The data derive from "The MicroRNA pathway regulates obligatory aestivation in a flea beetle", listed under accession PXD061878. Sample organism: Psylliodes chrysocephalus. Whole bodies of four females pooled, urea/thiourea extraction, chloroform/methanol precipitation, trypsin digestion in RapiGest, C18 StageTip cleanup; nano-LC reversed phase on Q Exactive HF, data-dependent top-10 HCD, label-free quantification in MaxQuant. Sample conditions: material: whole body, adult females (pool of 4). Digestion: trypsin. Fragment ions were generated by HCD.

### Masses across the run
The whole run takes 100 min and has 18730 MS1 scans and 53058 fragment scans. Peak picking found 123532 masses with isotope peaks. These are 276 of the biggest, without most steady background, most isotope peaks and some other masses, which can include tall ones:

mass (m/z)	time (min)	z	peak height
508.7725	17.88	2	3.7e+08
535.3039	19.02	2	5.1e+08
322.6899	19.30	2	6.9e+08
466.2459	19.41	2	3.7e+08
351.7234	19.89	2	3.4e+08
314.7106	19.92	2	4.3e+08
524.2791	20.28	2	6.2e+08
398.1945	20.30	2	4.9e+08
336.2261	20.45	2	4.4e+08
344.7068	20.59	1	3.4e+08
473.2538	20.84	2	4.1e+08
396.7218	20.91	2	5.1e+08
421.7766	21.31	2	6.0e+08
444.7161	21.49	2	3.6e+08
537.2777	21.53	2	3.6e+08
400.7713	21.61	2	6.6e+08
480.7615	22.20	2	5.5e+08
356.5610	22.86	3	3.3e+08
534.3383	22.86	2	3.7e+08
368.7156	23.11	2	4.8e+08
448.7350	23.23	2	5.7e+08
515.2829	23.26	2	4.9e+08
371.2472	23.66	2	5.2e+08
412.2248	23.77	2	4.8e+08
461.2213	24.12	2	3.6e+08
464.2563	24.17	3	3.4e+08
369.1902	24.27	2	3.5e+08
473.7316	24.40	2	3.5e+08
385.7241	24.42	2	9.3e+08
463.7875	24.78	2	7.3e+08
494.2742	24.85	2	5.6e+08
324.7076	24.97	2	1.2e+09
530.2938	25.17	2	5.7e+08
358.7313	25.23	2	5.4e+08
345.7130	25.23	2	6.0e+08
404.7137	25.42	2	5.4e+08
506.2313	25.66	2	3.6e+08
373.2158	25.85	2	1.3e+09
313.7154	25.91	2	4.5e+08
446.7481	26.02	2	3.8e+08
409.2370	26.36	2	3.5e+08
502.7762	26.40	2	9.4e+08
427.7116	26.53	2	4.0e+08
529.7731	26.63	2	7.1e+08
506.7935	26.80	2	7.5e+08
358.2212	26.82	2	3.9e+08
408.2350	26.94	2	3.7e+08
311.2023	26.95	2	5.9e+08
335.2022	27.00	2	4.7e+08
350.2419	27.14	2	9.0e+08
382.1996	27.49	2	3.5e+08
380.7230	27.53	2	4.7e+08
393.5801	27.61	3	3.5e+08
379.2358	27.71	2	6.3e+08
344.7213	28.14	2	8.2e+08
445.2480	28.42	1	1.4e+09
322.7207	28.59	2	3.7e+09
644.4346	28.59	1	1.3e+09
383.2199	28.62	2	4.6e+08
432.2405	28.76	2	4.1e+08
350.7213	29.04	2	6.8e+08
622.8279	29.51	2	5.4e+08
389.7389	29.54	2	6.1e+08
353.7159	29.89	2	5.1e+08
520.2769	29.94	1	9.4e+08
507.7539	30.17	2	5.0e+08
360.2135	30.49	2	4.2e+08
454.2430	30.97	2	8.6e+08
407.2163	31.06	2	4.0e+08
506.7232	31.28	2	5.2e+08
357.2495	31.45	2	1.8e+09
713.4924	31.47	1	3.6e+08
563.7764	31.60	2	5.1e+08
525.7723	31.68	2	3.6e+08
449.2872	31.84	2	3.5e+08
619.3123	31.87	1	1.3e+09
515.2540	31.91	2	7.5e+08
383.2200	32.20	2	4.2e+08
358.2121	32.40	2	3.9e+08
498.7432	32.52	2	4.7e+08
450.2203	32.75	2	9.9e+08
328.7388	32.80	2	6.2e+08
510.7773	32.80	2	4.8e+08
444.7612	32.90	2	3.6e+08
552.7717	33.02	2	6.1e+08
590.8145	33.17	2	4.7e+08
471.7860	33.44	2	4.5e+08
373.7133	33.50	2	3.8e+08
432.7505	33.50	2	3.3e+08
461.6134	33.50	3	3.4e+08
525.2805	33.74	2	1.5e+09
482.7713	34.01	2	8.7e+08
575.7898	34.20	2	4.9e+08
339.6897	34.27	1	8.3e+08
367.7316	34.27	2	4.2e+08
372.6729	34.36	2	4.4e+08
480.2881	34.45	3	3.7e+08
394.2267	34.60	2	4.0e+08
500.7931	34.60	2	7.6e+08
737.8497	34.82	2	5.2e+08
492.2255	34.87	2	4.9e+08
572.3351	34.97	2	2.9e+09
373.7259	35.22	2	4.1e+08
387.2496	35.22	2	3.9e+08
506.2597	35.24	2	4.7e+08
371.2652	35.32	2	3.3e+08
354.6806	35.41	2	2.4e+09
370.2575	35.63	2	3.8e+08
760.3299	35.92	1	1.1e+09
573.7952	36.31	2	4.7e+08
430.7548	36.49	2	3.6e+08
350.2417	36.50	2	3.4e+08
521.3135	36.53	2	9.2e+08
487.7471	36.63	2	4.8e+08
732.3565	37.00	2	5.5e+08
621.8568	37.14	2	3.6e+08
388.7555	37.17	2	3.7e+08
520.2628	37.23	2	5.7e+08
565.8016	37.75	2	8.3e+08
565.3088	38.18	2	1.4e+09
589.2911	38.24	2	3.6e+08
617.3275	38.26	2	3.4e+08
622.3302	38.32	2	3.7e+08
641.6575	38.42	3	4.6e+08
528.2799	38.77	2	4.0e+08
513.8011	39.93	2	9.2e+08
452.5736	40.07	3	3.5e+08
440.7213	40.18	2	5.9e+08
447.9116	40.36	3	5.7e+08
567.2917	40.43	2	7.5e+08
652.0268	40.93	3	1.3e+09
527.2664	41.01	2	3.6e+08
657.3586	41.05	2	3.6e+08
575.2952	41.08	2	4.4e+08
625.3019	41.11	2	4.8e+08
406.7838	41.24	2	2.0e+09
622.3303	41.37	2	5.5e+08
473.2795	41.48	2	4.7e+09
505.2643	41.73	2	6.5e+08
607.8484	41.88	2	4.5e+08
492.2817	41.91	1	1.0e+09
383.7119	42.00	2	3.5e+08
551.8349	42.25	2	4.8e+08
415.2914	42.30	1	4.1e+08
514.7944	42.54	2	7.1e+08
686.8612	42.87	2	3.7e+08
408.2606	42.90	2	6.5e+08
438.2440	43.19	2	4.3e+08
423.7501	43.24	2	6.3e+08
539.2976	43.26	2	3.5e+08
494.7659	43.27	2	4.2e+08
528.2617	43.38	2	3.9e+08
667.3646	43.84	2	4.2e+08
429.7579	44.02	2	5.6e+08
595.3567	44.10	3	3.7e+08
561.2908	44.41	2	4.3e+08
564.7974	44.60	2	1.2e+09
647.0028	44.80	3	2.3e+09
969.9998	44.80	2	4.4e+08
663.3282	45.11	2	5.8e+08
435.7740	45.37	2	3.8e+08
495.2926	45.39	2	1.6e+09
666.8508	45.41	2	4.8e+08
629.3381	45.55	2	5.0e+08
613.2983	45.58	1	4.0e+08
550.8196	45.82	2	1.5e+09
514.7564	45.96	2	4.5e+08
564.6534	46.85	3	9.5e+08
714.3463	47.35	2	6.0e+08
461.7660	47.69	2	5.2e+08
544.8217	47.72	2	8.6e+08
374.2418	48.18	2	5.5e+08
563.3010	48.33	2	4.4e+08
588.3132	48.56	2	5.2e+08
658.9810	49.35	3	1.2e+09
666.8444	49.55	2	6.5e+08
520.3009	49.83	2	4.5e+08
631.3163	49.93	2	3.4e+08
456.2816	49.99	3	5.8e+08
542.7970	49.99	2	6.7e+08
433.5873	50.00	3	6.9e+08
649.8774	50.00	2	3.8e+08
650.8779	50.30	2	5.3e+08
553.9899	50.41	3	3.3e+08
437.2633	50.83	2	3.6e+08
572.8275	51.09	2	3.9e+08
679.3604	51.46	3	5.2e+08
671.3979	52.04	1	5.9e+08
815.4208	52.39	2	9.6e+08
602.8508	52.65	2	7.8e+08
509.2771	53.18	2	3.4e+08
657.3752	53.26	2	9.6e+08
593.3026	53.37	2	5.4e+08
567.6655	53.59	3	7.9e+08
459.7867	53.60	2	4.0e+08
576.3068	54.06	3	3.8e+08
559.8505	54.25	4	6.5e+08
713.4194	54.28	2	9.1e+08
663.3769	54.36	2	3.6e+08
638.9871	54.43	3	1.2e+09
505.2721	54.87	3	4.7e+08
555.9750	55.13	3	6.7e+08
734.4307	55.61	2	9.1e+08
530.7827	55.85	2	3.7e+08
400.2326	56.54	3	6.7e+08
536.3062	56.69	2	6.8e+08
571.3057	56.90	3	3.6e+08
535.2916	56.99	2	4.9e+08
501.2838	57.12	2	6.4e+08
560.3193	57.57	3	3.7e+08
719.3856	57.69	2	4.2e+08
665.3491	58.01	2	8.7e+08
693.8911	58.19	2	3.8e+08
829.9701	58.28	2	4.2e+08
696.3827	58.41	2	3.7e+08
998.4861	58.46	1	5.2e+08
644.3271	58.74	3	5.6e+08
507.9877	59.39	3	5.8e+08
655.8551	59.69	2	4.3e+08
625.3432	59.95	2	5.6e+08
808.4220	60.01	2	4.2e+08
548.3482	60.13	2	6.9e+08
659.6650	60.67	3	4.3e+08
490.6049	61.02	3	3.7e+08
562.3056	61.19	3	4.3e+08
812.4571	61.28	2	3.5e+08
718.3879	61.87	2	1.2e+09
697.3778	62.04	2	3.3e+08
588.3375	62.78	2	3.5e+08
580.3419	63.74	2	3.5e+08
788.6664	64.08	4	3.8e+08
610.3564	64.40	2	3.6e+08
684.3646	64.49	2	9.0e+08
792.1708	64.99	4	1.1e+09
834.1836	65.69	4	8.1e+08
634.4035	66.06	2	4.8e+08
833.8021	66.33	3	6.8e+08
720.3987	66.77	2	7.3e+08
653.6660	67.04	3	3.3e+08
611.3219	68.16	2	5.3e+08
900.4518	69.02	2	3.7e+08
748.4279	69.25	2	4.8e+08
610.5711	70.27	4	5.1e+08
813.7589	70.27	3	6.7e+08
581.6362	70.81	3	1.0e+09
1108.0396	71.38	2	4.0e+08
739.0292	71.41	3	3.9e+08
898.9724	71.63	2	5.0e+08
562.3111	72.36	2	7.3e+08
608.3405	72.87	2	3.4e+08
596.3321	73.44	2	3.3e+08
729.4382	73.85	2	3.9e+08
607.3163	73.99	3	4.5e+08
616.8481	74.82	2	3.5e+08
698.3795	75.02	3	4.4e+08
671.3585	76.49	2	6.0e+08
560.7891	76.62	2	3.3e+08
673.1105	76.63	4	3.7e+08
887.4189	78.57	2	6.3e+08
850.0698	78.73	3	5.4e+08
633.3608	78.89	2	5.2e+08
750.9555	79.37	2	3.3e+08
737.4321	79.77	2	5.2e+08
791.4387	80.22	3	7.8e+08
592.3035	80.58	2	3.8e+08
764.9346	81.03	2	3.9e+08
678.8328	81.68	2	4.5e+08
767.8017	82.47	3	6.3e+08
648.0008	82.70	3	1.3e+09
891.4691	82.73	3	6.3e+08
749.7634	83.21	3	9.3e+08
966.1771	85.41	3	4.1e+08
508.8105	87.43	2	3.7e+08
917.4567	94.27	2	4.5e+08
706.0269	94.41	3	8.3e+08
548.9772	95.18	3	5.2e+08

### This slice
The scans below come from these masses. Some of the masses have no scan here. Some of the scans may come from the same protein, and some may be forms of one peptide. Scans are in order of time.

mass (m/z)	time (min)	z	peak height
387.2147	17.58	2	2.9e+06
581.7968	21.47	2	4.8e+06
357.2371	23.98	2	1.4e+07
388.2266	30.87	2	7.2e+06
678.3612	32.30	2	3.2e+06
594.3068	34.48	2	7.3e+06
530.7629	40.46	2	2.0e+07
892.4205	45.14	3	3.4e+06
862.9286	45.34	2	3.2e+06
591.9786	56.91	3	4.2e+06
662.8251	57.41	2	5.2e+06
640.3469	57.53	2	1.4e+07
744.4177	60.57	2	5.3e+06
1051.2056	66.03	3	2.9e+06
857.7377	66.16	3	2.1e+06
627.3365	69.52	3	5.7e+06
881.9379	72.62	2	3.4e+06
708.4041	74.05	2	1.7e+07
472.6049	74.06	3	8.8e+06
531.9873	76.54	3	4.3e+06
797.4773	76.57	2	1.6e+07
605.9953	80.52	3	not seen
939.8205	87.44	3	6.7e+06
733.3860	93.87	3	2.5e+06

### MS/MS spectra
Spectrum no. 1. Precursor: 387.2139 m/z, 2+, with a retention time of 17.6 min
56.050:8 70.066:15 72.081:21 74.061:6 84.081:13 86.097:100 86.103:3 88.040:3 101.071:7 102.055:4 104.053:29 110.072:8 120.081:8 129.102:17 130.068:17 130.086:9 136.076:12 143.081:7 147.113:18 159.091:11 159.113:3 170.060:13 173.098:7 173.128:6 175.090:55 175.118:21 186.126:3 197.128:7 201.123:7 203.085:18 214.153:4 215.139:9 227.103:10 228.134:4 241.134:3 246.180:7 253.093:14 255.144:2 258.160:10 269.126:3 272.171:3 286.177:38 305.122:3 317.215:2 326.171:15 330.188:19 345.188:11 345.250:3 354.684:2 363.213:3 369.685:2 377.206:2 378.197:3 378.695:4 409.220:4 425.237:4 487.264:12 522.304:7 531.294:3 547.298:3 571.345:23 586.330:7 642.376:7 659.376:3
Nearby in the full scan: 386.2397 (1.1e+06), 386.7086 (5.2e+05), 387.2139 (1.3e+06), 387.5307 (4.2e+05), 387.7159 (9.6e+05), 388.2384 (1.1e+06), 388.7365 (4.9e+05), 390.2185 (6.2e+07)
Call: MAPEVVK (0.80)
Protein: Coatomer subunit gamma (PSYICH_LOCUS15667, A0A9P0DBH8), if the peptide is right
Annotation: y1+ = 147.113 | y2+ = 246.180 | y3+ = 345.250 | y5+ = 571.345 | y5++ = 286.177 | y6+ = 642.376 | b2+ = 203.085 | y1-H2O+ = 129.102 | y1-NH3+ = 130.086 | a2+ = 175.090 | internal PEV = 326.171 | internal PEVV = 425.237 | imm. P = 70.066 | imm. V = 72.081 | imm. K-NH3 = 84.081 | imm. E = 102.055 | imm. M = 104.053

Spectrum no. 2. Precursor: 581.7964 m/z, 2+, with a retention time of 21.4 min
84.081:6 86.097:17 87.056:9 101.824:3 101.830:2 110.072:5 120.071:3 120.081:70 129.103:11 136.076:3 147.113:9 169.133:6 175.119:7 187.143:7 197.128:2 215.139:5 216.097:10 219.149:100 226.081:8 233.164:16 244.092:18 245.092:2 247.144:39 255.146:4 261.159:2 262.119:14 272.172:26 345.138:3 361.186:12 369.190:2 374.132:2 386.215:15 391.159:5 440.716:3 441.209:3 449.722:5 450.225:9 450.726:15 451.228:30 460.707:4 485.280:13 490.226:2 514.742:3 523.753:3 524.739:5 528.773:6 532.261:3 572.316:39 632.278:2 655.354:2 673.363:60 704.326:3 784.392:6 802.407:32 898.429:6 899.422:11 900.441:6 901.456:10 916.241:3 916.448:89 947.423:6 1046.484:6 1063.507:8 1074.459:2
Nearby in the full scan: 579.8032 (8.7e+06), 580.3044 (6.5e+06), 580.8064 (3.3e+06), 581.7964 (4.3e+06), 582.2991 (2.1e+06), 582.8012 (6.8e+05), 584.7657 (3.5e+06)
Call: VFNETSVNPR (0.99)
Protein: Coatomer subunit gamma (PSYICH_LOCUS15667, A0A9P0DBH8)
Annotation: y1+ = 175.119 | y2+ = 272.172 | y3+ = 386.215 | y4+ = 485.280 | y5+ = 572.316 | y6+ = 673.363 | y7+ = 802.407 | y8+ = 916.448 | y9+ = 1063.507 | y9++ = 532.261 | b2+ = 247.144 | b3+ = 361.186 | b4+ = 490.226 | y2-NH3+ = 255.146 | y3-NH3+ = 369.190 | y6-H2O+ = 655.354 | y7-H2O+ = 784.392 | y8-H2O+ = 898.429 | y8-NH3+ = 899.422 | y8-H2O++ = 449.722 | y9-NH3+ = 1046.484 | y9-NH3++ = 523.753 | a2+ = 219.149 | internal NE-CO = 216.097 | internal NE-H2O = 226.081 | internal NE = 244.092 | internal FN = 262.119 | internal NET = 345.138 | internal FNE = 391.159 | imm. N = 87.056 | imm. F = 120.081

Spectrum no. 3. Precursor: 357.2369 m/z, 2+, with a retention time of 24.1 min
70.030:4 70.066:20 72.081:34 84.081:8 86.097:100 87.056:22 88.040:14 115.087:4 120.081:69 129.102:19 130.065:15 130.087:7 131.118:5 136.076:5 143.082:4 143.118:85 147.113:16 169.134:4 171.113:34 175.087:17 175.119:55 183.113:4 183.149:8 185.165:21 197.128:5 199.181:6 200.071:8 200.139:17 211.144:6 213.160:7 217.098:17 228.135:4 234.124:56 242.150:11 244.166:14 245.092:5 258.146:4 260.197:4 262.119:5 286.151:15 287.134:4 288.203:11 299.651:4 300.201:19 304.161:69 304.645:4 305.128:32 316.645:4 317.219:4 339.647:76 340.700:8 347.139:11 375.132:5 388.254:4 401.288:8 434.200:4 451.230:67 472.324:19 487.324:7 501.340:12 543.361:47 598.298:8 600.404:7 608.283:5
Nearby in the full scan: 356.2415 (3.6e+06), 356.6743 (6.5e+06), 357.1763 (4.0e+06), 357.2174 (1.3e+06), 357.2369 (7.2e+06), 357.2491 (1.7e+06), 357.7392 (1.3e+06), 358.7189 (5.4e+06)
Call: no confident match

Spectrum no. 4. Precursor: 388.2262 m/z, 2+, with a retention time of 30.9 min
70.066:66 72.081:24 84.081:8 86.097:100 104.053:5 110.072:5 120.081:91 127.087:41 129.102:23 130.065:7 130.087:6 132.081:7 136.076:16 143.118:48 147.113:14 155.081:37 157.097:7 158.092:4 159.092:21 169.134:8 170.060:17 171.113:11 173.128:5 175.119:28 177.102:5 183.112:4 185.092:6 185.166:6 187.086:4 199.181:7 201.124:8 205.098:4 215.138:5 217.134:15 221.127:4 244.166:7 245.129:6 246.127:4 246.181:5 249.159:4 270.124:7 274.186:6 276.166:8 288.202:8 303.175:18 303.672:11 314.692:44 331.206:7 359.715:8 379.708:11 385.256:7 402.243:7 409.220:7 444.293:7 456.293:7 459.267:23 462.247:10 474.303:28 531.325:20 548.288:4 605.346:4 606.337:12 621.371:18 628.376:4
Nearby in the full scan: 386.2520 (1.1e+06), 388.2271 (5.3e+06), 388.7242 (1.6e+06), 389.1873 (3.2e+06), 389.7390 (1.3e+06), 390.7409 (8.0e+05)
Call: GPFSIVR (0.95)
Protein: Peripheral plasma membrane protein CASK (PSYICH_LOCUS9904, A0A9P0CWG9)
Annotation: y1+ = 175.119 | y2+ = 274.186 | y4+ = 474.303 | y5+ = 621.371 | y6++ = 359.715 | b2+ = 155.081 | y1-NH3+ = 158.092 | y4-H2O+ = 456.293 | a2+ = 127.087 | internal SI-CO = 173.128 | internal SI-H2O = 183.112 | internal SI = 201.124 | internal PF-CO = 217.134 | internal PF = 245.129 | imm. P = 70.066 | imm. V = 72.081 | imm. L/I = 86.097 | imm. F = 120.081

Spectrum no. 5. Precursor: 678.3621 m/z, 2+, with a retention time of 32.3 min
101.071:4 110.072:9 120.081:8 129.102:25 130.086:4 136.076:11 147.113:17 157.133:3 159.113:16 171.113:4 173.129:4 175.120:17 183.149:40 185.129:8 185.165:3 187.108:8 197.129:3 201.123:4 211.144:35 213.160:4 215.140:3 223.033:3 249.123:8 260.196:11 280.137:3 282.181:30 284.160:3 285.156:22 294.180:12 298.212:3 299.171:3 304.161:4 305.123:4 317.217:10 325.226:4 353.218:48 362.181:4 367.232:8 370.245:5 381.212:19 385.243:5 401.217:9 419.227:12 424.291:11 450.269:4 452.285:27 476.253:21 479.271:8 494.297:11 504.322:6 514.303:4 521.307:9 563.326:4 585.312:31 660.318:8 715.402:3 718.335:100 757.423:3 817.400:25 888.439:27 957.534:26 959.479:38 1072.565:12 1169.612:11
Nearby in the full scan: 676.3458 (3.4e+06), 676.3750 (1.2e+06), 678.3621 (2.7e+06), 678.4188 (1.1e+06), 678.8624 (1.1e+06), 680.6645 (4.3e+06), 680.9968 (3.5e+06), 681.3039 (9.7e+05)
Call: SVPLAAVPTSEER (0.99)
Protein: Coatomer subunit gamma (PSYICH_LOCUS15667, A0A9P0DBH8)
Annotation: y1+ = 175.120 | y2+ = 304.161 | y6+ = 718.335 | y7+ = 817.400 | y8+ = 888.439 | y9+ = 959.479 | y10+ = 1072.565 | y11+ = 1169.612 | y11++ = 585.312 | b2+ = 187.108 | b3+ = 284.160 | b5-H2O+ = 450.269 | b6-H2O+ = 521.307 | a2+ = 159.113 | internal PLA = 282.181 | internal PLAA = 353.218 | internal PLAAV = 452.285

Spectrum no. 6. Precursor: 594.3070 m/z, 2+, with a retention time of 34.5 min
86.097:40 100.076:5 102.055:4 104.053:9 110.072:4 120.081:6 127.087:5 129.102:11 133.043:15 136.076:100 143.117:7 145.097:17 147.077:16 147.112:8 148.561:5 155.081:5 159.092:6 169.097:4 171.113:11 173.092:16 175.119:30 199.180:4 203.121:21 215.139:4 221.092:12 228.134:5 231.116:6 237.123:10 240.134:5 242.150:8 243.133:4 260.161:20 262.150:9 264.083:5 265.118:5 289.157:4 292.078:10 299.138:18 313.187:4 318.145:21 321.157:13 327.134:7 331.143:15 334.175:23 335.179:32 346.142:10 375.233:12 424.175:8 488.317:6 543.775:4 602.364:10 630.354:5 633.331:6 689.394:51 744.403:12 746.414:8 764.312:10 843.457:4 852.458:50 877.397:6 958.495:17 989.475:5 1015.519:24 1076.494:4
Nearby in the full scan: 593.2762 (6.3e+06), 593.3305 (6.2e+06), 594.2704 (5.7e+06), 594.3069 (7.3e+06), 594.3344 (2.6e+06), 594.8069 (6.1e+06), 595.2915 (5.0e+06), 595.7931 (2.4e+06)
Call: ATYYSNILSR (0.99)
Protein: Coatomer subunit gamma (PSYICH_LOCUS15667, A0A9P0DBH8)
Annotation: y1+ = 175.119 | y2+ = 262.150 | y3+ = 375.233 | y4+ = 488.317 | y5+ = 602.364 | y6+ = 689.394 | y7+ = 852.458 | y8+ = 1015.519 | b2+ = 173.092 | b2-H2O+ = 155.081 | b3-H2O+ = 318.145 | a2+ = 145.097 | internal NI = 228.134 | internal TY-CO = 237.123 | internal TY = 265.118 | internal YY-CO = 299.138 | internal YY = 327.134 | imm. L/I = 86.097 | imm. Y = 136.076

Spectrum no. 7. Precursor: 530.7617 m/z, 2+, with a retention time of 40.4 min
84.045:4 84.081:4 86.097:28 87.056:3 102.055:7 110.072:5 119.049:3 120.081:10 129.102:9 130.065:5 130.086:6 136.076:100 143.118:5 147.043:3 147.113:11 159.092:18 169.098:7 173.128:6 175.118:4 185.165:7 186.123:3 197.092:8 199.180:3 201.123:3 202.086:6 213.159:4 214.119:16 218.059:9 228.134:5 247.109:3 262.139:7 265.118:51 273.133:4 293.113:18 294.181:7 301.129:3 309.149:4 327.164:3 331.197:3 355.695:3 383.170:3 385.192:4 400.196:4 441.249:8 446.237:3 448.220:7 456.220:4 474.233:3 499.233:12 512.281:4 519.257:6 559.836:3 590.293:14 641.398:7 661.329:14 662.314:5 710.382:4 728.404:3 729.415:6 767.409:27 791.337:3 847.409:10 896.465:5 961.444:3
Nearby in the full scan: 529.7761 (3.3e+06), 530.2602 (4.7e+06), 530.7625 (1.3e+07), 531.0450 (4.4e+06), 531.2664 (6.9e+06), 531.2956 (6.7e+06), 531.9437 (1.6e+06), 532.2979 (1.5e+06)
Call: VNWAAAWDK (0.90)
Protein: Coatomer subunit gamma (PSYICH_LOCUS15667, A0A9P0DBH8)
Annotation: y1+ = 147.113 | y2+ = 262.139 | y3+ = 448.220 | y4+ = 519.257 | y5+ = 590.293 | y6+ = 661.329 | y7+ = 847.409 | y8+ = 961.444 | b2+ = 214.119 | b3+ = 400.196 | y1-H2O+ = 129.102 | y1-NH3+ = 130.086 | b2-NH3+ = 197.092 | b3-NH3+ = 383.170 | a2+ = 186.123 | imm. K-NH3 = 84.081 | imm. N = 87.056 | imm. W = 159.092
Further peaks fit a co-eluting peptide: RNNNYELVLNIHPGQIVK, 4+, precursor 531.04. Ions: b3+ = 385.192 | b4+ = 499.233 | y6+ = 641.398 | b6+ = 791.337

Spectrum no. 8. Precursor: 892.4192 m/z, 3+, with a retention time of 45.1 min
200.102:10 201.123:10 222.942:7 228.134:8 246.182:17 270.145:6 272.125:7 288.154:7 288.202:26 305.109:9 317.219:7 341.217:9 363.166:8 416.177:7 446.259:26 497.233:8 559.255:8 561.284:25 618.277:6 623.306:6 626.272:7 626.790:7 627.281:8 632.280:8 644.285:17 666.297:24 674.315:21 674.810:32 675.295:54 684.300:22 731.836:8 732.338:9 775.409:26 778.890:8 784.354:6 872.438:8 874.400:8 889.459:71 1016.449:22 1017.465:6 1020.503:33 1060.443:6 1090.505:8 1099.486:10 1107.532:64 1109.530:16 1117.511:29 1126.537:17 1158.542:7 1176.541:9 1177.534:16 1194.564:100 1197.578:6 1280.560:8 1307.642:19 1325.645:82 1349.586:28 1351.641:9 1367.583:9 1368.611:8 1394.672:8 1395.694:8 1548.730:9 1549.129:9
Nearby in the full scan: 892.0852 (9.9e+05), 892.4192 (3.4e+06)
Call: AAEGSVEKEDTYSLSSMNTLDEAVK picked at isotope +1 (0.99)
Protein: Coatomer subunit gamma (PSYICH_LOCUS15667, A0A9P0DBH8)
Annotation: y2+ = 246.182 | y3+ = 317.219 | y4+ = 446.259 | y5+ = 561.284 | y7+ = 775.409 | y8+ = 889.459 | y9+ = 1020.503 | y10+ = 1107.532 | y11+ = 1194.564 | y12+ = 1307.642 | y13+ = 1394.672 | b3+ = 272.125 | b5+ = 416.177 | b7+ = 644.285 | b10+ = 1016.449 | b11+ = 1117.511 | b11++ = 559.255 | b12+ = 1280.560 | b13+ = 1367.583 | b13++ = 684.300 | b15++ = 784.354 | y8-NH3+ = 872.438 | y10-NH3+ = 1090.505 | y11-H2O+ = 1176.541 | y11-NH3+ = 1177.534 | b6-H2O+ = 497.233 | b7-H2O+ = 626.272 | b11-H2O+ = 1099.486 | b12-NH3++ = 632.280 | b13-H2O+ = 1349.586 | b13-H2O++ = 675.295 | b14-H2O++ = 731.836 | b14-NH3++ = 732.338 | internal SL = 201.123 | internal SLS-H2O = 270.145 | internal SLS = 288.154 | b7-H2O+ M+1 = 627.281

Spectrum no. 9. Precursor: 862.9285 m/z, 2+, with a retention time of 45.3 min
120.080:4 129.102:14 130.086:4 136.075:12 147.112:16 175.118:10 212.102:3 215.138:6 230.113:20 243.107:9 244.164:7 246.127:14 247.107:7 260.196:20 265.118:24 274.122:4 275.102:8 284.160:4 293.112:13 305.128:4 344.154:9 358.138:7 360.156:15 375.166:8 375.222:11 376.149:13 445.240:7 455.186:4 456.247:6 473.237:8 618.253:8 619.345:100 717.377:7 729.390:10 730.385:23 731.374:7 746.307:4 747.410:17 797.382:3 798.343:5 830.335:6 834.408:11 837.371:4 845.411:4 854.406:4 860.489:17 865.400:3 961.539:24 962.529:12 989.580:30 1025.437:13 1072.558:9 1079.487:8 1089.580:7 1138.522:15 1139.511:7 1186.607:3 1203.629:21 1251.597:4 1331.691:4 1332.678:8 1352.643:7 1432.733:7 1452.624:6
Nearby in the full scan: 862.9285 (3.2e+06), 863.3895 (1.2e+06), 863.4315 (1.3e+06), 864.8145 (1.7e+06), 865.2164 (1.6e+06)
Call: EYTQNQTIQPFDIK (0.99)
Protein: Coatomer subunit gamma (PSYICH_LOCUS15667, A0A9P0DBH8)
Annotation: y1+ = 147.112 | y2+ = 260.196 | y3+ = 375.222 | y5+ = 619.345 | y6+ = 747.410 | y7+ = 860.489 | y8+ = 961.539 | y9+ = 1089.580 | y10+ = 1203.629 | y11+ = 1331.691 | y12+ = 1432.733 | b2+ = 293.112 | y1-H2O+ = 129.102 | y1-NH3+ = 130.086 | y6-H2O+ = 729.390 | y6-NH3+ = 730.385 | y9-NH3+ = 1072.558 | y10-NH3+ = 1186.607 | b2-H2O+ = 275.102 | b3-H2O+ = 376.149 | b5-H2O+ = 618.253 | b6-H2O+ = 746.307 | a2+ = 265.118 | p-NH3++ = 854.406 | internal TQ-H2O = 212.102 | internal TI = 215.138 | internal TQ = 230.113 | internal QN = 243.107 | internal TQN = 344.154 | internal PFD = 360.156 | internal PFDI = 473.237 | imm. F = 120.080 | imm. Y = 136.075

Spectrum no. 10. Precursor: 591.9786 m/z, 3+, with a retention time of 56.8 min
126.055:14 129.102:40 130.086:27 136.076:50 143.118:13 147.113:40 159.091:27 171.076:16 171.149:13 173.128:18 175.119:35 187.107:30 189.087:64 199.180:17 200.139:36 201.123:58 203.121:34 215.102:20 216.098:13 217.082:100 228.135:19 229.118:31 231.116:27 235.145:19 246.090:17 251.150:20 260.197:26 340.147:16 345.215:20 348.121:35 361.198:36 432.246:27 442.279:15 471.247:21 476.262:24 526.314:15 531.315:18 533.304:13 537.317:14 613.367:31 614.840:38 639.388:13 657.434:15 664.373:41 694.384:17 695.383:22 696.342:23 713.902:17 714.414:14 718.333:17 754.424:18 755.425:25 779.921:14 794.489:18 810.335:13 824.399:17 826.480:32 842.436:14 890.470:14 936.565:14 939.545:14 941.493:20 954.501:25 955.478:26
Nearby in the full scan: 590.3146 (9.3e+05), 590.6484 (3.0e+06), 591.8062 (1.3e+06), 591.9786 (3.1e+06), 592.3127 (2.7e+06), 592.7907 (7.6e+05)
Call: SEMVVYEAAHAIVNLK (0.99)
Protein: Coatomer subunit gamma (PSYICH_LOCUS15667, A0A9P0DBH8)
Annotation: y1+ = 147.113 | y2+ = 260.197 | y6+ = 657.434 | y7+ = 794.489 | y9+ = 936.565 | y10++ = 533.304 | y11++ = 614.840 | y12++ = 664.373 | y13++ = 713.902 | b2+ = 217.082 | b3+ = 348.121 | y1-H2O+ = 129.102 | y1-NH3+ = 130.086 | a2+ = 189.087 | imm. Y = 136.076

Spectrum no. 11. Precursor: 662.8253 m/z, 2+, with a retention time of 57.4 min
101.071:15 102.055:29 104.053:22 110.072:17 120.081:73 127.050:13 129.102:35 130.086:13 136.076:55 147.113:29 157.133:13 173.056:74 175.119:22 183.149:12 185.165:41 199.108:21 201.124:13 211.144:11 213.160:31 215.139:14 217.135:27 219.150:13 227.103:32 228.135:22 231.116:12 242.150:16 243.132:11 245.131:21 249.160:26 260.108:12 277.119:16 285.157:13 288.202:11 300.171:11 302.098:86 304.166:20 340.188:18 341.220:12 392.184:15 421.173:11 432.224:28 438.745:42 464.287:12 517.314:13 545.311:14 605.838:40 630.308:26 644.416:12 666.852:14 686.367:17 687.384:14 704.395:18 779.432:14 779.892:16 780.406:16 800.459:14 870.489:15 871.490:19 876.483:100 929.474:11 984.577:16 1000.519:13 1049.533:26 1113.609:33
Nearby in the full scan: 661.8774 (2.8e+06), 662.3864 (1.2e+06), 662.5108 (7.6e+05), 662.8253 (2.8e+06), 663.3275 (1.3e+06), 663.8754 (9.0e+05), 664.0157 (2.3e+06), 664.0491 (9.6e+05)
Call: GDEFPTVDAFVK (0.99)
Protein: Vacuolar protein sorting-associated protein 28 homolog (PSYICH_LOCUS11564, A0A9P0GJD0)
Annotation: y1+ = 147.113 | y4+ = 464.287 | y7+ = 779.432 | y8+ = 876.483 | y8++ = 438.745 | b2+ = 173.056 | b3+ = 302.098 | y1-H2O+ = 129.102 | y1-NH3+ = 130.086 | imm. E = 102.055 | imm. F = 120.081

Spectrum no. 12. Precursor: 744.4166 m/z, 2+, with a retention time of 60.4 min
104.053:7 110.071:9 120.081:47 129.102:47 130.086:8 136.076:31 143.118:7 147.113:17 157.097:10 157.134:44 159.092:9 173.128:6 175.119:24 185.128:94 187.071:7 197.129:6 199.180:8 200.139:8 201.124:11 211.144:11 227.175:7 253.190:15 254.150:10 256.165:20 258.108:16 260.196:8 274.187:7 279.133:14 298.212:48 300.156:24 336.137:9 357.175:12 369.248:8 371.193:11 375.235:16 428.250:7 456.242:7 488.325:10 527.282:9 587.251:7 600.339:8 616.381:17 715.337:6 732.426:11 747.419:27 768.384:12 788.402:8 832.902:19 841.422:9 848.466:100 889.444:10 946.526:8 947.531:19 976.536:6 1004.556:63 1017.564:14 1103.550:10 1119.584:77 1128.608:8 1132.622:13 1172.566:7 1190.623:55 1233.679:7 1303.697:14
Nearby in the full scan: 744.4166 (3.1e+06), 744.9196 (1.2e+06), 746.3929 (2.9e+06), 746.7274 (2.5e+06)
Call: LALADGVTMQLTVR (0.99)
Protein: Coatomer subunit gamma (PSYICH_LOCUS15667, A0A9P0DBH8)
Annotation: y1+ = 175.119 | y2+ = 274.187 | y3+ = 375.235 | y4+ = 488.325 | y5+ = 616.381 | y6+ = 747.419 | y7+ = 848.466 | y8+ = 947.531 | y9+ = 1004.556 | y10+ = 1119.584 | y11+ = 1190.623 | y12+ = 1303.697 | b2+ = 185.128 | b3+ = 298.212 | b4+ = 369.248 | a2+ = 157.134 | internal GV-CO = 129.102 | internal GV = 157.097 | internal VT-CO = 173.128 | internal AD = 187.071 | internal VT = 201.124 | internal ALA = 256.165 | internal LAD = 300.156 | internal LADG = 357.175 | internal ALAD = 371.193 | imm. M = 104.053

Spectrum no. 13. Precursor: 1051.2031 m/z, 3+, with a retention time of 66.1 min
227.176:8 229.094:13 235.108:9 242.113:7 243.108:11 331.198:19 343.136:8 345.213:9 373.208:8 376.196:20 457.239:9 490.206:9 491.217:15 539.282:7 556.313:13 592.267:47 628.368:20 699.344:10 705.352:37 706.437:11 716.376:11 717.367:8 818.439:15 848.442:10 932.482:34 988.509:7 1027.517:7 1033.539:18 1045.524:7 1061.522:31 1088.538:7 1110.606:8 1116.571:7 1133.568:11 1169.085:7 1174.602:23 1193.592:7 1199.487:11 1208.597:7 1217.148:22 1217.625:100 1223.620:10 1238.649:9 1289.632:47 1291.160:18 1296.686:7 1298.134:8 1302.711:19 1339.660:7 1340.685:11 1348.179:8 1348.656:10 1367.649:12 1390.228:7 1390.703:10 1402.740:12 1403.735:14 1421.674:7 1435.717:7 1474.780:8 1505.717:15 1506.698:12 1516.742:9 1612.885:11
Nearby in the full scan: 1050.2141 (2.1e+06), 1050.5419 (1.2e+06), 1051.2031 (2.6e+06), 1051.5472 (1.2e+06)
Call: TLNQVAISHPAAVTAC(+57.02)NLDLENLITDSNR picked at isotope +1 (0.99)
Protein: Coatomer subunit gamma (PSYICH_LOCUS15667, A0A9P0DBH8)
Annotation: y3+ = 376.196 | y4+ = 491.217 | y5+ = 592.267 | y6+ = 705.352 | y7+ = 818.439 | y8+ = 932.482 | y9+ = 1061.522 | y10+ = 1174.602 | y11+ = 1289.632 | y12+ = 1402.740 | y13+ = 1516.742 | y24++ = 1298.134 | b4+ = 457.239 | b5+ = 556.313 | b13+ = 1302.711 | b15+ = 1474.780 | b20++ = 1045.524 | b23++ = 1223.620 | b5-NH3+ = 539.282 | y12+ M+1 = 1403.735

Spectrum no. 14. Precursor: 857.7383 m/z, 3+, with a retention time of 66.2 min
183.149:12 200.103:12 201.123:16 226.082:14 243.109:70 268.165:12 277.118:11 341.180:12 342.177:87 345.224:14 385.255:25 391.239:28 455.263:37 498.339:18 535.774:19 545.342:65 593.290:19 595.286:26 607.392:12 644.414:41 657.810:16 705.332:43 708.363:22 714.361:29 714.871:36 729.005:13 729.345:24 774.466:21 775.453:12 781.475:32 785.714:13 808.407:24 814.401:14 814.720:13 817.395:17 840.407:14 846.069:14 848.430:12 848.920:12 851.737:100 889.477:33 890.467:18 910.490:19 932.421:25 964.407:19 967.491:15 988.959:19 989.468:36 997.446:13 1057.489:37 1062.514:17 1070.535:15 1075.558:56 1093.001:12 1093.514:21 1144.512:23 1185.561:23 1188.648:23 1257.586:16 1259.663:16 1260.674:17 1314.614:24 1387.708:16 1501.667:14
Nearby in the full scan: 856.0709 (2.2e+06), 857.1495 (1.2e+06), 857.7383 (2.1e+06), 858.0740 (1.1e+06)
Call: ESGLAHLC(+57.02)EFIEDC(+57.02)EHVSLAVR (0.99)
Protein: Coatomer subunit gamma (PSYICH_LOCUS15667, A0A9P0DBH8)
Annotation: y3+ = 345.224 | y5+ = 545.342 | y6+ = 644.414 | y7+ = 781.475 | y7++ = 391.239 | y9+ = 1070.535 | y9++ = 535.774 | y10+ = 1185.561 | y10++ = 593.290 | y11+ = 1314.614 | y11++ = 657.810 | y12++ = 714.361 | y15++ = 932.421 | y16++ = 988.959 | y17++ = 1057.489 | y18++ = 1093.001 | y20+++ = 785.714 | y21+++ = 814.720 | b6+ = 595.286 | b7+ = 708.363 | b9+ = 997.446 | b10+ = 1144.512 | b11+ = 1257.586 | b13+ = 1501.667 | b16++ = 964.407 | y12-H2O++ = 705.332 | p-H2O+++ = 851.737 | internal SL = 201.123 | internal EF = 277.118 | y16++ M+1 = 989.468

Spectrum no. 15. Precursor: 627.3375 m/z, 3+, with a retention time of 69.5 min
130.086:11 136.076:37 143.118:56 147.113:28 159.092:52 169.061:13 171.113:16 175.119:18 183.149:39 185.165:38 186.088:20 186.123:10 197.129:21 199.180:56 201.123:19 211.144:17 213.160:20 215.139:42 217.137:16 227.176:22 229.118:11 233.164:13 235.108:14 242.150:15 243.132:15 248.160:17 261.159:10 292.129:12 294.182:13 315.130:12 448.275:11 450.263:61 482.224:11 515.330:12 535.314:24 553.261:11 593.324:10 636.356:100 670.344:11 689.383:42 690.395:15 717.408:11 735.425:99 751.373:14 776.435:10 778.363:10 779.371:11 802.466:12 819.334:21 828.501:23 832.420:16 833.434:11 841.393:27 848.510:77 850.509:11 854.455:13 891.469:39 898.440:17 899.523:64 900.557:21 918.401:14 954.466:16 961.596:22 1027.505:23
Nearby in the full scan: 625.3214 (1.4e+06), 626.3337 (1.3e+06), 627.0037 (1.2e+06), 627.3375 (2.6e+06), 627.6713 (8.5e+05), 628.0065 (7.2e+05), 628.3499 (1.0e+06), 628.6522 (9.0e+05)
Call: ELSSTADDVIIVTSSLTK picked at isotope +1 (0.99)
Protein: Coatomer subunit gamma (PSYICH_LOCUS15667, A0A9P0DBH8)
Annotation: y1+ = 147.113 | y2+ = 248.160 | y4+ = 448.275 | y5+ = 535.314 | y6+ = 636.356 | y7+ = 735.425 | y8+ = 848.510 | y9+ = 961.596 | b2+ = 243.132 | b8+ = 819.334 | b9+ = 918.401 | y1-NH3+ = 130.086 | y7-H2O+ = 717.408 | a2+ = 215.139

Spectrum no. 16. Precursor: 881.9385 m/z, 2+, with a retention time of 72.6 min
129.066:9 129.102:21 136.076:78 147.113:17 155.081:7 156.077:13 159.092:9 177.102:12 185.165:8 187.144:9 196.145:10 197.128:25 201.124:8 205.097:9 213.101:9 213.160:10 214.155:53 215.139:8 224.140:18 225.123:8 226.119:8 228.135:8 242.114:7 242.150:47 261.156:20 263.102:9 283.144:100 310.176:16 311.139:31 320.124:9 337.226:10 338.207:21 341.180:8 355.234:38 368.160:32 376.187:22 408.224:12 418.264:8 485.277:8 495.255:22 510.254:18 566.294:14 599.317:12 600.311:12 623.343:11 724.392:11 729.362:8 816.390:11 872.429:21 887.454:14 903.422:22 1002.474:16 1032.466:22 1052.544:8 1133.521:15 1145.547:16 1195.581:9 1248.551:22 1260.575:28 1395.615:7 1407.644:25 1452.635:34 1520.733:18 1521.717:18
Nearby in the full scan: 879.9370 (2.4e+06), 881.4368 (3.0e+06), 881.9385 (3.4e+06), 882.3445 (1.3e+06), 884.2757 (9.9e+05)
Call: QLLFDLESSYASFNK picked at isotope +1 (0.99)
Protein: Vacuolar protein sorting-associated protein 28 homolog (PSYICH_LOCUS11564, A0A9P0GJD0)
Annotation: y1+ = 147.113 | y2+ = 261.156 | y3+ = 408.224 | y4+ = 495.255 | y5+ = 566.294 | y6+ = 729.362 | y7+ = 816.390 | y8+ = 903.422 | y9+ = 1032.466 | y10+ = 1145.547 | y11+ = 1260.575 | y12+ = 1407.644 | y13+ = 1520.733 | b2+ = 242.150 | b3+ = 355.234 | y1-H2O+ = 129.102 | b2-H2O+ = 224.140 | b2-NH3+ = 225.123 | b3-H2O+ = 337.226 | b3-NH3+ = 338.207 | b4-NH3+ = 485.277 | b5-H2O+ = 599.317 | a2+ = 214.155 | p-H2O++ = 872.429 | internal FD = 263.102 | internal LFD = 376.187 | imm. Y = 136.076

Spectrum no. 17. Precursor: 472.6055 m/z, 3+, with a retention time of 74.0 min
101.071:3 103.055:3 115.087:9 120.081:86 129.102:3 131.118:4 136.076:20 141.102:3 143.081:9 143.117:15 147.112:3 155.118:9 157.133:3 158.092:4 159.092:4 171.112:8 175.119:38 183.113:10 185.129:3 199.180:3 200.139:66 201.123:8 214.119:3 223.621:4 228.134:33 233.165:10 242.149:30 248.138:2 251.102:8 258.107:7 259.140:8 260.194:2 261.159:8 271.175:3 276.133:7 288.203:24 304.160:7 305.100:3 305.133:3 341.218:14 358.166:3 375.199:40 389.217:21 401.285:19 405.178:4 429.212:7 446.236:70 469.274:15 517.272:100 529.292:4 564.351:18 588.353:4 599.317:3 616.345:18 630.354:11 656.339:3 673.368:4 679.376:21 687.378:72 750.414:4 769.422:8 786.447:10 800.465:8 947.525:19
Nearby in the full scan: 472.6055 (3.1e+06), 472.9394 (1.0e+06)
Call: NIIQFLGLAAAER (0.99)
Protein: Coatomer subunit gamma (PSYICH_LOCUS15667, A0A9P0DBH8)
Annotation: y1+ = 175.119 | y2+ = 304.160 | y3+ = 375.199 | y4+ = 446.236 | y4++ = 223.621 | y5+ = 517.272 | y5++ = 259.140 | y6+ = 630.354 | y7+ = 687.378 | y8+ = 800.465 | y9+ = 947.525 | b2+ = 228.134 | b3+ = 341.218 | b4+ = 469.274 | b5+ = 616.345 | b7+ = 786.447 | y1-NH3+ = 158.092 | y4-NH3+ = 429.212 | y10-H2O++ = 529.292 | b5-NH3+ = 599.317 | b7-NH3+ = 769.422 | a2+ = 200.139 | a5+ = 588.353 | internal AA-CO = 115.087 | internal AA = 143.081 | internal LG-CO = 143.117 | internal LA-CO = 157.133 | internal LG = 171.112 | internal LA = 185.129 | internal AAA = 214.119 | internal FL-CO = 233.165 | internal IQ = 242.149 | internal QF-CO = 248.138 | internal FL = 261.159 | internal QF = 276.133 | internal IQF = 389.217 | imm. Q = 101.071 | imm. F = 120.081

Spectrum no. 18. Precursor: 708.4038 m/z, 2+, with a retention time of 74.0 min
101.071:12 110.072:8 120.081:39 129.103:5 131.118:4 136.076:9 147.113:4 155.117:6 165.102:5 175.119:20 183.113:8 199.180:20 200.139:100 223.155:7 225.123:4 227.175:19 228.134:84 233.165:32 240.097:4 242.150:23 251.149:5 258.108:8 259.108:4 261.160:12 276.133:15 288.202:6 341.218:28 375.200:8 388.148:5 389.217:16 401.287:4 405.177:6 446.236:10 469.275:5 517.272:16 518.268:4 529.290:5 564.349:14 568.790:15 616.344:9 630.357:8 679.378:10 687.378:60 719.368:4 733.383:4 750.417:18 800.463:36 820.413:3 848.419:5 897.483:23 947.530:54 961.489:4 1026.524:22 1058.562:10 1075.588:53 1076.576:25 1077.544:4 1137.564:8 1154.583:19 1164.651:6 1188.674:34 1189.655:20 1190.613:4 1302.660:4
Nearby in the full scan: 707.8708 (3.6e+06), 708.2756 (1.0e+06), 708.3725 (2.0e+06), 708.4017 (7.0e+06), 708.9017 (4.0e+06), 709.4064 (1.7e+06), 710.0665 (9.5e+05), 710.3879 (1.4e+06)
Same neutral mass as scan 17, at another charge and at about the same time. The peaks in common include scan 17's y1+, y3+, y4+, y5+, y6+, y7+, y8+ and y9+.
Call: NIIQFLGLAAAER (0.99)
Protein: Coatomer subunit gamma (PSYICH_LOCUS15667, A0A9P0DBH8)
Annotation: y1+ = 175.119 | y3+ = 375.200 | y4+ = 446.236 | y5+ = 517.272 | y6+ = 630.357 | y7+ = 687.378 | y8+ = 800.463 | y9+ = 947.530 | y10+ = 1075.588 | y11+ = 1188.674 | b2+ = 228.134 | b3+ = 341.218 | b4+ = 469.275 | b5+ = 616.344 | y10-NH3+ = 1058.562 | y10-H2O++ = 529.290 | a2+ = 200.139 | internal II-CO = 199.180 | internal II = 227.175 | internal IQ = 242.150 | internal QF = 276.133 | imm. Q = 101.071 | imm. F = 120.081
Further peaks fit a co-eluting peptide: IFQEFADYILR, 2+, precursor 707.87. Ions: b2+ = 261.160 | y2+ = 288.202 | b3+ = 389.217 | y3+ = 401.287 | y4+ = 564.349 | y5+ = 679.378 | y6+ = 750.417 | y7+ = 897.483 | y8+ = 1026.524 | y9+ = 1154.583

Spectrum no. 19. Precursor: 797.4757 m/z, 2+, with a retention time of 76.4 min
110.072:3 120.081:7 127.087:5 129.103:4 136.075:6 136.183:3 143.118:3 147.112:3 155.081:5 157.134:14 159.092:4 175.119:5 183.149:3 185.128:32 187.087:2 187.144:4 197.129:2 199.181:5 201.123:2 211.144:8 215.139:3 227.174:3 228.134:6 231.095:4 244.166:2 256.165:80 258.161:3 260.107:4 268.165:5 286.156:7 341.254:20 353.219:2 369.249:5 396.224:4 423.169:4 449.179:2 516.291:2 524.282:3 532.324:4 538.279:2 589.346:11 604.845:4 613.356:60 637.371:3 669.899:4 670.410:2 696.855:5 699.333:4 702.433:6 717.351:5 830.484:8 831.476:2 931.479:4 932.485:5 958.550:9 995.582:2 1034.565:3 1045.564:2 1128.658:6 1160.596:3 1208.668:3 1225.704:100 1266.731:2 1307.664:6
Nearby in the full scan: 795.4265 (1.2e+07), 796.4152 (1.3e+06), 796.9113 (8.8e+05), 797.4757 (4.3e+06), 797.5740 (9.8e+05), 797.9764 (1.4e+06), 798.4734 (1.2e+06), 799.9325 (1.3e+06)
Call: LAAIPGIQQLGPLFR (0.99)
Protein: Coatomer subunit gamma (PSYICH_LOCUS15667, A0A9P0DBH8)
Annotation: y1+ = 175.119 | y4+ = 532.324 | y5+ = 589.346 | y6+ = 702.433 | y7+ = 830.484 | y8+ = 958.550 | y10+ = 1128.658 | y11+ = 1225.704 | y11++ = 613.356 | y12++ = 669.899 | b2+ = 185.128 | b3+ = 256.165 | b4+ = 369.249 | y11-NH3+ = 1208.668 | y11-NH3++ = 604.845 | a2+ = 157.134 | a4+ = 341.254 | internal PG-CO = 127.087 | internal PG = 155.081 | internal IP-CO = 183.149 | internal IP = 211.144 | internal IPG = 268.165 | internal AAIP = 353.219 | internal PGIQ = 396.224 | internal PGIQQ = 524.282 | internal PGIQQL = 637.371 | imm. F = 120.081

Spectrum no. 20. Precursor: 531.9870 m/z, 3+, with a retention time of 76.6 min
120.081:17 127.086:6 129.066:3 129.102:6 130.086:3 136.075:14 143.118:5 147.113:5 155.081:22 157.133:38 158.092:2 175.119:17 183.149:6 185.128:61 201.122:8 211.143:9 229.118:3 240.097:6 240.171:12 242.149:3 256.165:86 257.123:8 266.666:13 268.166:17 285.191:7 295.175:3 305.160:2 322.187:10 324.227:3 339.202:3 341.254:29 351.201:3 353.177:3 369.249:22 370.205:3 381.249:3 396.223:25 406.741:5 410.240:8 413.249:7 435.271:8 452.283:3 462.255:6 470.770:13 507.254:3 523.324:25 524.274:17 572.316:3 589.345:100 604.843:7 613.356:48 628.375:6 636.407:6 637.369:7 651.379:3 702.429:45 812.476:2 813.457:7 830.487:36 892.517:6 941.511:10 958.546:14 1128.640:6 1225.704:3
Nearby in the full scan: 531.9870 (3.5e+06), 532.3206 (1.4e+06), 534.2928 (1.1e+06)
Same neutral mass as scan 19, in a different charge state and at about the same time. Recurring here: scan 19's b4+, y1+, y5+, y6+, y7+, y8+, y11+ and y11++.
Call: LAAIPGIQQLGPLFR (0.99)
Protein: Coatomer subunit gamma (PSYICH_LOCUS15667, A0A9P0DBH8)
Annotation: y1+ = 175.119 | y2+ = 322.187 | y3+ = 435.271 | y4++ = 266.666 | y5+ = 589.345 | y5++ = 295.175 | y6+ = 702.429 | y7+ = 830.487 | y8+ = 958.546 | y11+ = 1225.704 | y11++ = 613.356 | b2+ = 185.128 | b3+ = 256.165 | b4+ = 369.249 | b6+ = 523.324 | b7+ = 636.407 | b9+ = 892.517 | y1-NH3+ = 158.092 | y2-NH3+ = 305.160 | y5-NH3+ = 572.316 | y7-NH3+ = 813.457 | y8-NH3+ = 941.511 | y11-NH3++ = 604.843 | a2+ = 157.133 | a4+ = 341.254 | internal PG-CO = 127.086 | internal PG = 155.081 | internal IP-CO = 183.149 | internal IP = 211.143 | internal IQ = 242.149 | internal QQ = 257.123 | internal IPG = 268.166 | internal AIPG = 339.202 | internal IQQ = 370.205 | internal IPGI = 381.249 | internal PGIQ = 396.223 | internal PGIQQL = 637.369 | imm. F = 120.081

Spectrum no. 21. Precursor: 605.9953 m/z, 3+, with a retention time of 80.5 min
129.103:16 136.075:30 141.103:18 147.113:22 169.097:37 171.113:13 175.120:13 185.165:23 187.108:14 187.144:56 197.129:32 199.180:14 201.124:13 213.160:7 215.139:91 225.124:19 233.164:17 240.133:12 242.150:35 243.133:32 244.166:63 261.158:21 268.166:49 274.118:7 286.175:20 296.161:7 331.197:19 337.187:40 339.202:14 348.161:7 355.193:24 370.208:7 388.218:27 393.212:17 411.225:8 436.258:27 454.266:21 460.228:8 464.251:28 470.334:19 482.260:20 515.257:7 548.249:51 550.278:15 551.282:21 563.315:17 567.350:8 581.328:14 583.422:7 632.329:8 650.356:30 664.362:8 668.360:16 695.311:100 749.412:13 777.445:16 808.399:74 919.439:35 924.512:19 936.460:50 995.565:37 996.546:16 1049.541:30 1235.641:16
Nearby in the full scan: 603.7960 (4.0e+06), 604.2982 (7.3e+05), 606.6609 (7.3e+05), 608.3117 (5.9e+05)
Call: ELAPAVSVLQLFC(+57.02)GSPK (0.99)
Protein: Coatomer subunit gamma (PSYICH_LOCUS15667, A0A9P0DBH8)
Annotation: y1+ = 147.113 | y2+ = 244.166 | y3+ = 331.197 | y4+ = 388.218 | y5+ = 548.249 | y6+ = 695.311 | y6++ = 348.161 | y7+ = 808.399 | y8+ = 936.460 | y9+ = 1049.541 | y11+ = 1235.641 | b2+ = 243.133 | b4+ = 411.225 | b5+ = 482.260 | b6+ = 581.328 | b7+ = 668.360 | y1-H2O+ = 129.103 | y4-H2O+ = 370.208 | y8-NH3+ = 919.439 | b2-H2O+ = 225.124 | b3-H2O+ = 296.161 | b4-H2O+ = 393.212 | b5-H2O+ = 464.251 | b6-H2O+ = 563.315 | b7-H2O+ = 650.356 | b8-H2O+ = 749.412 | a2+ = 215.139 | a3+ = 286.175 | a5+ = 454.266 | internal AP-CO = 141.103 | internal AP = 169.097 | internal AV = 171.113 | internal VL-CO = 185.165 | internal VS = 187.108 | internal VL = 213.160 | internal LF-CO = 233.164 | internal APA = 240.133 | internal LQ = 242.150 | internal LF = 261.158 | internal PAV = 268.166 | internal APAV = 339.202 | internal PAVSVL = 567.350

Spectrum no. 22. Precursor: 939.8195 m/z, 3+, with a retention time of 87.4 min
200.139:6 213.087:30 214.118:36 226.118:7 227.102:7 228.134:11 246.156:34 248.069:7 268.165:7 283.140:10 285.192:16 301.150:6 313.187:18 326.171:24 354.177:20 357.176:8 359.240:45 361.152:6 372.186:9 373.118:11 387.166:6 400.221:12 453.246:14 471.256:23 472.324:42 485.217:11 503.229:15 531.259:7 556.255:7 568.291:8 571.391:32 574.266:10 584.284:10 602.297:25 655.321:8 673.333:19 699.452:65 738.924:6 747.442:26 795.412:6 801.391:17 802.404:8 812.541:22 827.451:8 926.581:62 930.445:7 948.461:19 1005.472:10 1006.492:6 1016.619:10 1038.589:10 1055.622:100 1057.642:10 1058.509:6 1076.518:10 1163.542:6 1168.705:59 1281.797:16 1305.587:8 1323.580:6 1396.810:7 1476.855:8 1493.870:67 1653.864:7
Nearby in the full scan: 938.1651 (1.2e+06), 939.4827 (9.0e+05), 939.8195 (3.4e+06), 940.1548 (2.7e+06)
Call: AAAVSAMAQFGASC(+57.02)PDLLENIQVLLAR picked at isotope +1 (0.99)
Protein: Coatomer subunit gamma (PSYICH_LOCUS15667, A0A9P0DBH8)
Annotation: y2+ = 246.156 | y3+ = 359.240 | y4+ = 472.324 | y5+ = 571.391 | y6+ = 699.452 | y7+ = 812.541 | y8+ = 926.581 | y9+ = 1055.622 | y10+ = 1168.705 | y11+ = 1281.797 | y12+ = 1396.810 | y13+ = 1493.870 | y13++ = 747.442 | y14++ = 827.451 | b3+ = 214.118 | b4+ = 313.187 | b5+ = 400.221 | b6+ = 471.256 | b7+ = 602.297 | b8+ = 673.333 | b9+ = 801.391 | b10+ = 948.461 | b11+ = 1005.472 | b12+ = 1076.518 | b13+ = 1163.542 | b14+ = 1323.580 | y9-NH3+ = 1038.589 | y13-NH3+ = 1476.855 | y13-NH3++ = 738.924 | b6-H2O+ = 453.246 | b7-H2O+ = 584.284 | b8-H2O+ = 655.321 | b10-H2O+ = 930.445 | b12-H2O+ = 1058.509 | a4+ = 285.192 | internal NI-CO = 200.139 | internal PD = 213.087 | internal NI = 228.134 | internal SC(+57.02) = 248.069 | internal PDL = 326.171 | internal LEN = 357.176 | internal SAMA = 361.152 | internal C(+57.02)PD = 373.118

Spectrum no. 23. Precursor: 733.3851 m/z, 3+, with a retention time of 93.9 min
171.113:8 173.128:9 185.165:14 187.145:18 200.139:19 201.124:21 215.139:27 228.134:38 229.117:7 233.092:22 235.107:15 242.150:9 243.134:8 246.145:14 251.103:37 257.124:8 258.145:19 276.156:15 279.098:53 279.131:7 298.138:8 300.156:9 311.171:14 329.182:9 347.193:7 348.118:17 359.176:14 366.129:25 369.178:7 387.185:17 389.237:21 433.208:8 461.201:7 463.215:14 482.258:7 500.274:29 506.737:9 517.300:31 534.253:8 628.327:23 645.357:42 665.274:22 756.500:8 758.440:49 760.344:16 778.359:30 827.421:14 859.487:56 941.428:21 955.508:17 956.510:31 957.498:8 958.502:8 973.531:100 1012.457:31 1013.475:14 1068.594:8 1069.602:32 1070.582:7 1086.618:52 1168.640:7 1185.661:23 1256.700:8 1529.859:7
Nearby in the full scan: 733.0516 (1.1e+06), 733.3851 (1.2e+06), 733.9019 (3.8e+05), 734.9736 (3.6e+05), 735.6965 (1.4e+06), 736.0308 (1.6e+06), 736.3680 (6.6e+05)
Call: YDSLADLYAVINTLQQLEK picked at isotope +1 (0.99)
Protein: Vacuolar protein sorting-associated protein 28 homolog (PSYICH_LOCUS11564, A0A9P0GJD0)
Annotation: y2+ = 276.156 | y3+ = 389.237 | y4+ = 517.300 | y5+ = 645.357 | y6+ = 758.440 | y7+ = 859.487 | y8+ = 973.531 | y9+ = 1086.618 | y10+ = 1185.661 | y11+ = 1256.700 | b2+ = 279.098 | b3+ = 366.129 | b6+ = 665.274 | b7+ = 778.359 | b8+ = 941.428 | b9+ = 1012.457 | y2-H2O+ = 258.145 | y4-NH3+ = 500.274 | y5-NH3+ = 628.327 | y8-H2O+ = 955.508 | y8-NH3+ = 956.510 | y9-H2O+ = 1068.594 | y9-NH3+ = 1069.602 | y10-NH3+ = 1168.640 | b3-H2O+ = 348.118 | b4-H2O+ = 461.201 | b7-H2O+ = 760.344 | a2+ = 251.103 | internal AV = 171.113 | internal SL-CO = 173.128 | internal TL-CO = 187.145 | internal IN-CO = 200.139 | internal SL = 201.124 | internal TL = 215.139 | internal IN = 228.134 | internal DL = 229.117 | internal YA = 235.107 | internal LQ = 242.150 | internal LE = 243.134 | internal QQ = 257.124 | internal LAD = 300.156 | internal INT-H2O = 311.171 | internal INT = 329.182 | internal DSLA = 387.185 | internal ADLY = 463.215

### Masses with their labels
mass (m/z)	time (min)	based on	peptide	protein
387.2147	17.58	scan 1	MAPEVVK (uncertain)	Coatomer subunit gamma (A0A9P0DBH8), if the peptide is right
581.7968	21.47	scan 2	VFNETSVNPR	Coatomer subunit gamma (A0A9P0DBH8)
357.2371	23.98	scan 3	not assigned	-
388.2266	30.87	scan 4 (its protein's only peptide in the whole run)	GPFSIVR	Peripheral plasma membrane protein CASK (A0A9P0CWG9) (rests on one peptide)
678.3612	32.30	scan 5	SVPLAAVPTSEER	Coatomer subunit gamma (A0A9P0DBH8)
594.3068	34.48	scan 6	ATYYSNILSR	Coatomer subunit gamma (A0A9P0DBH8)
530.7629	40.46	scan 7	VNWAAAWDK	Coatomer subunit gamma (A0A9P0DBH8)
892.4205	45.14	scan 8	AAEGSVEKEDTYSLSSMNTLDEAVK picked at isotope +1	Coatomer subunit gamma (A0A9P0DBH8)
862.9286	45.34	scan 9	EYTQNQTIQPFDIK	Coatomer subunit gamma (A0A9P0DBH8)
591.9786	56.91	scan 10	SEMVVYEAAHAIVNLK	Coatomer subunit gamma (A0A9P0DBH8)
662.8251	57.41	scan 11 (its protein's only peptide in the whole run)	GDEFPTVDAFVK	Vacuolar protein sorting-associated protein 28 homolog (A0A9P0GJD0) (rests on one peptide)
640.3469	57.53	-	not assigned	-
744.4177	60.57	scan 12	LALADGVTMQLTVR	Coatomer subunit gamma (A0A9P0DBH8)
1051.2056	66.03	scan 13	TLNQVAISHPAAVTAC(+57.02)NLDLENLITDSNR picked at isotope +1	Coatomer subunit gamma (A0A9P0DBH8)
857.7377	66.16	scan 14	ESGLAHLC(+57.02)EFIEDC(+57.02)EHVSLAVR	Coatomer subunit gamma (A0A9P0DBH8)
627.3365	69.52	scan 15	ELSSTADDVIIVTSSLTK picked at isotope +1	Coatomer subunit gamma (A0A9P0DBH8)
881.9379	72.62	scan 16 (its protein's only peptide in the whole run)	QLLFDLESSYASFNK picked at isotope +1	Vacuolar protein sorting-associated protein 28 homolog (A0A9P0GJD0) (rests on one peptide)
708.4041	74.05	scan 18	NIIQFLGLAAAER	Coatomer subunit gamma (A0A9P0DBH8)
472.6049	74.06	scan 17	NIIQFLGLAAAER	Coatomer subunit gamma (A0A9P0DBH8)
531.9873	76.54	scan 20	LAAIPGIQQLGPLFR	Coatomer subunit gamma (A0A9P0DBH8)
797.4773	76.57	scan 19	LAAIPGIQQLGPLFR	Coatomer subunit gamma (A0A9P0DBH8)
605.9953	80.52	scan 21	ELAPAVSVLQLFC(+57.02)GSPK	Coatomer subunit gamma (A0A9P0DBH8)
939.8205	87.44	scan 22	AAAVSAMAQFGASC(+57.02)PDLLENIQVLLAR picked at isotope +1	Coatomer subunit gamma (A0A9P0DBH8)
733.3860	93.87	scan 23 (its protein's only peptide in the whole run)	YDSLADLYAVINTLQQLEK picked at isotope +1	Vacuolar protein sorting-associated protein 28 homolog (A0A9P0GJD0) (rests on one peptide)

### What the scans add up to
- Scans 2, 5, 6, 7, 8, 9, 10, 12, 13, 14, 15, 17, 18, 19, 20, 21 and 22: 15 peptides of Coatomer subunit gamma (PSYICH_LOCUS15667, A0A9P0DBH8). These scans cover residues 33-42, 94-111, 263-278, 284-300, 310-338, 433-454, 489-515, 528-537, 564-590, 621-635, 774-820 and 851-864 of its 879 residues. Scan 1 may belong here too.
- Scans 11, 16 and 23: 3 peptides of Vacuolar protein sorting-associated protein 28 homolog (PSYICH_LOCUS11564, A0A9P0GJD0). These scans cover residues 27-45, 77-88 and 194-208 of its 214 residues.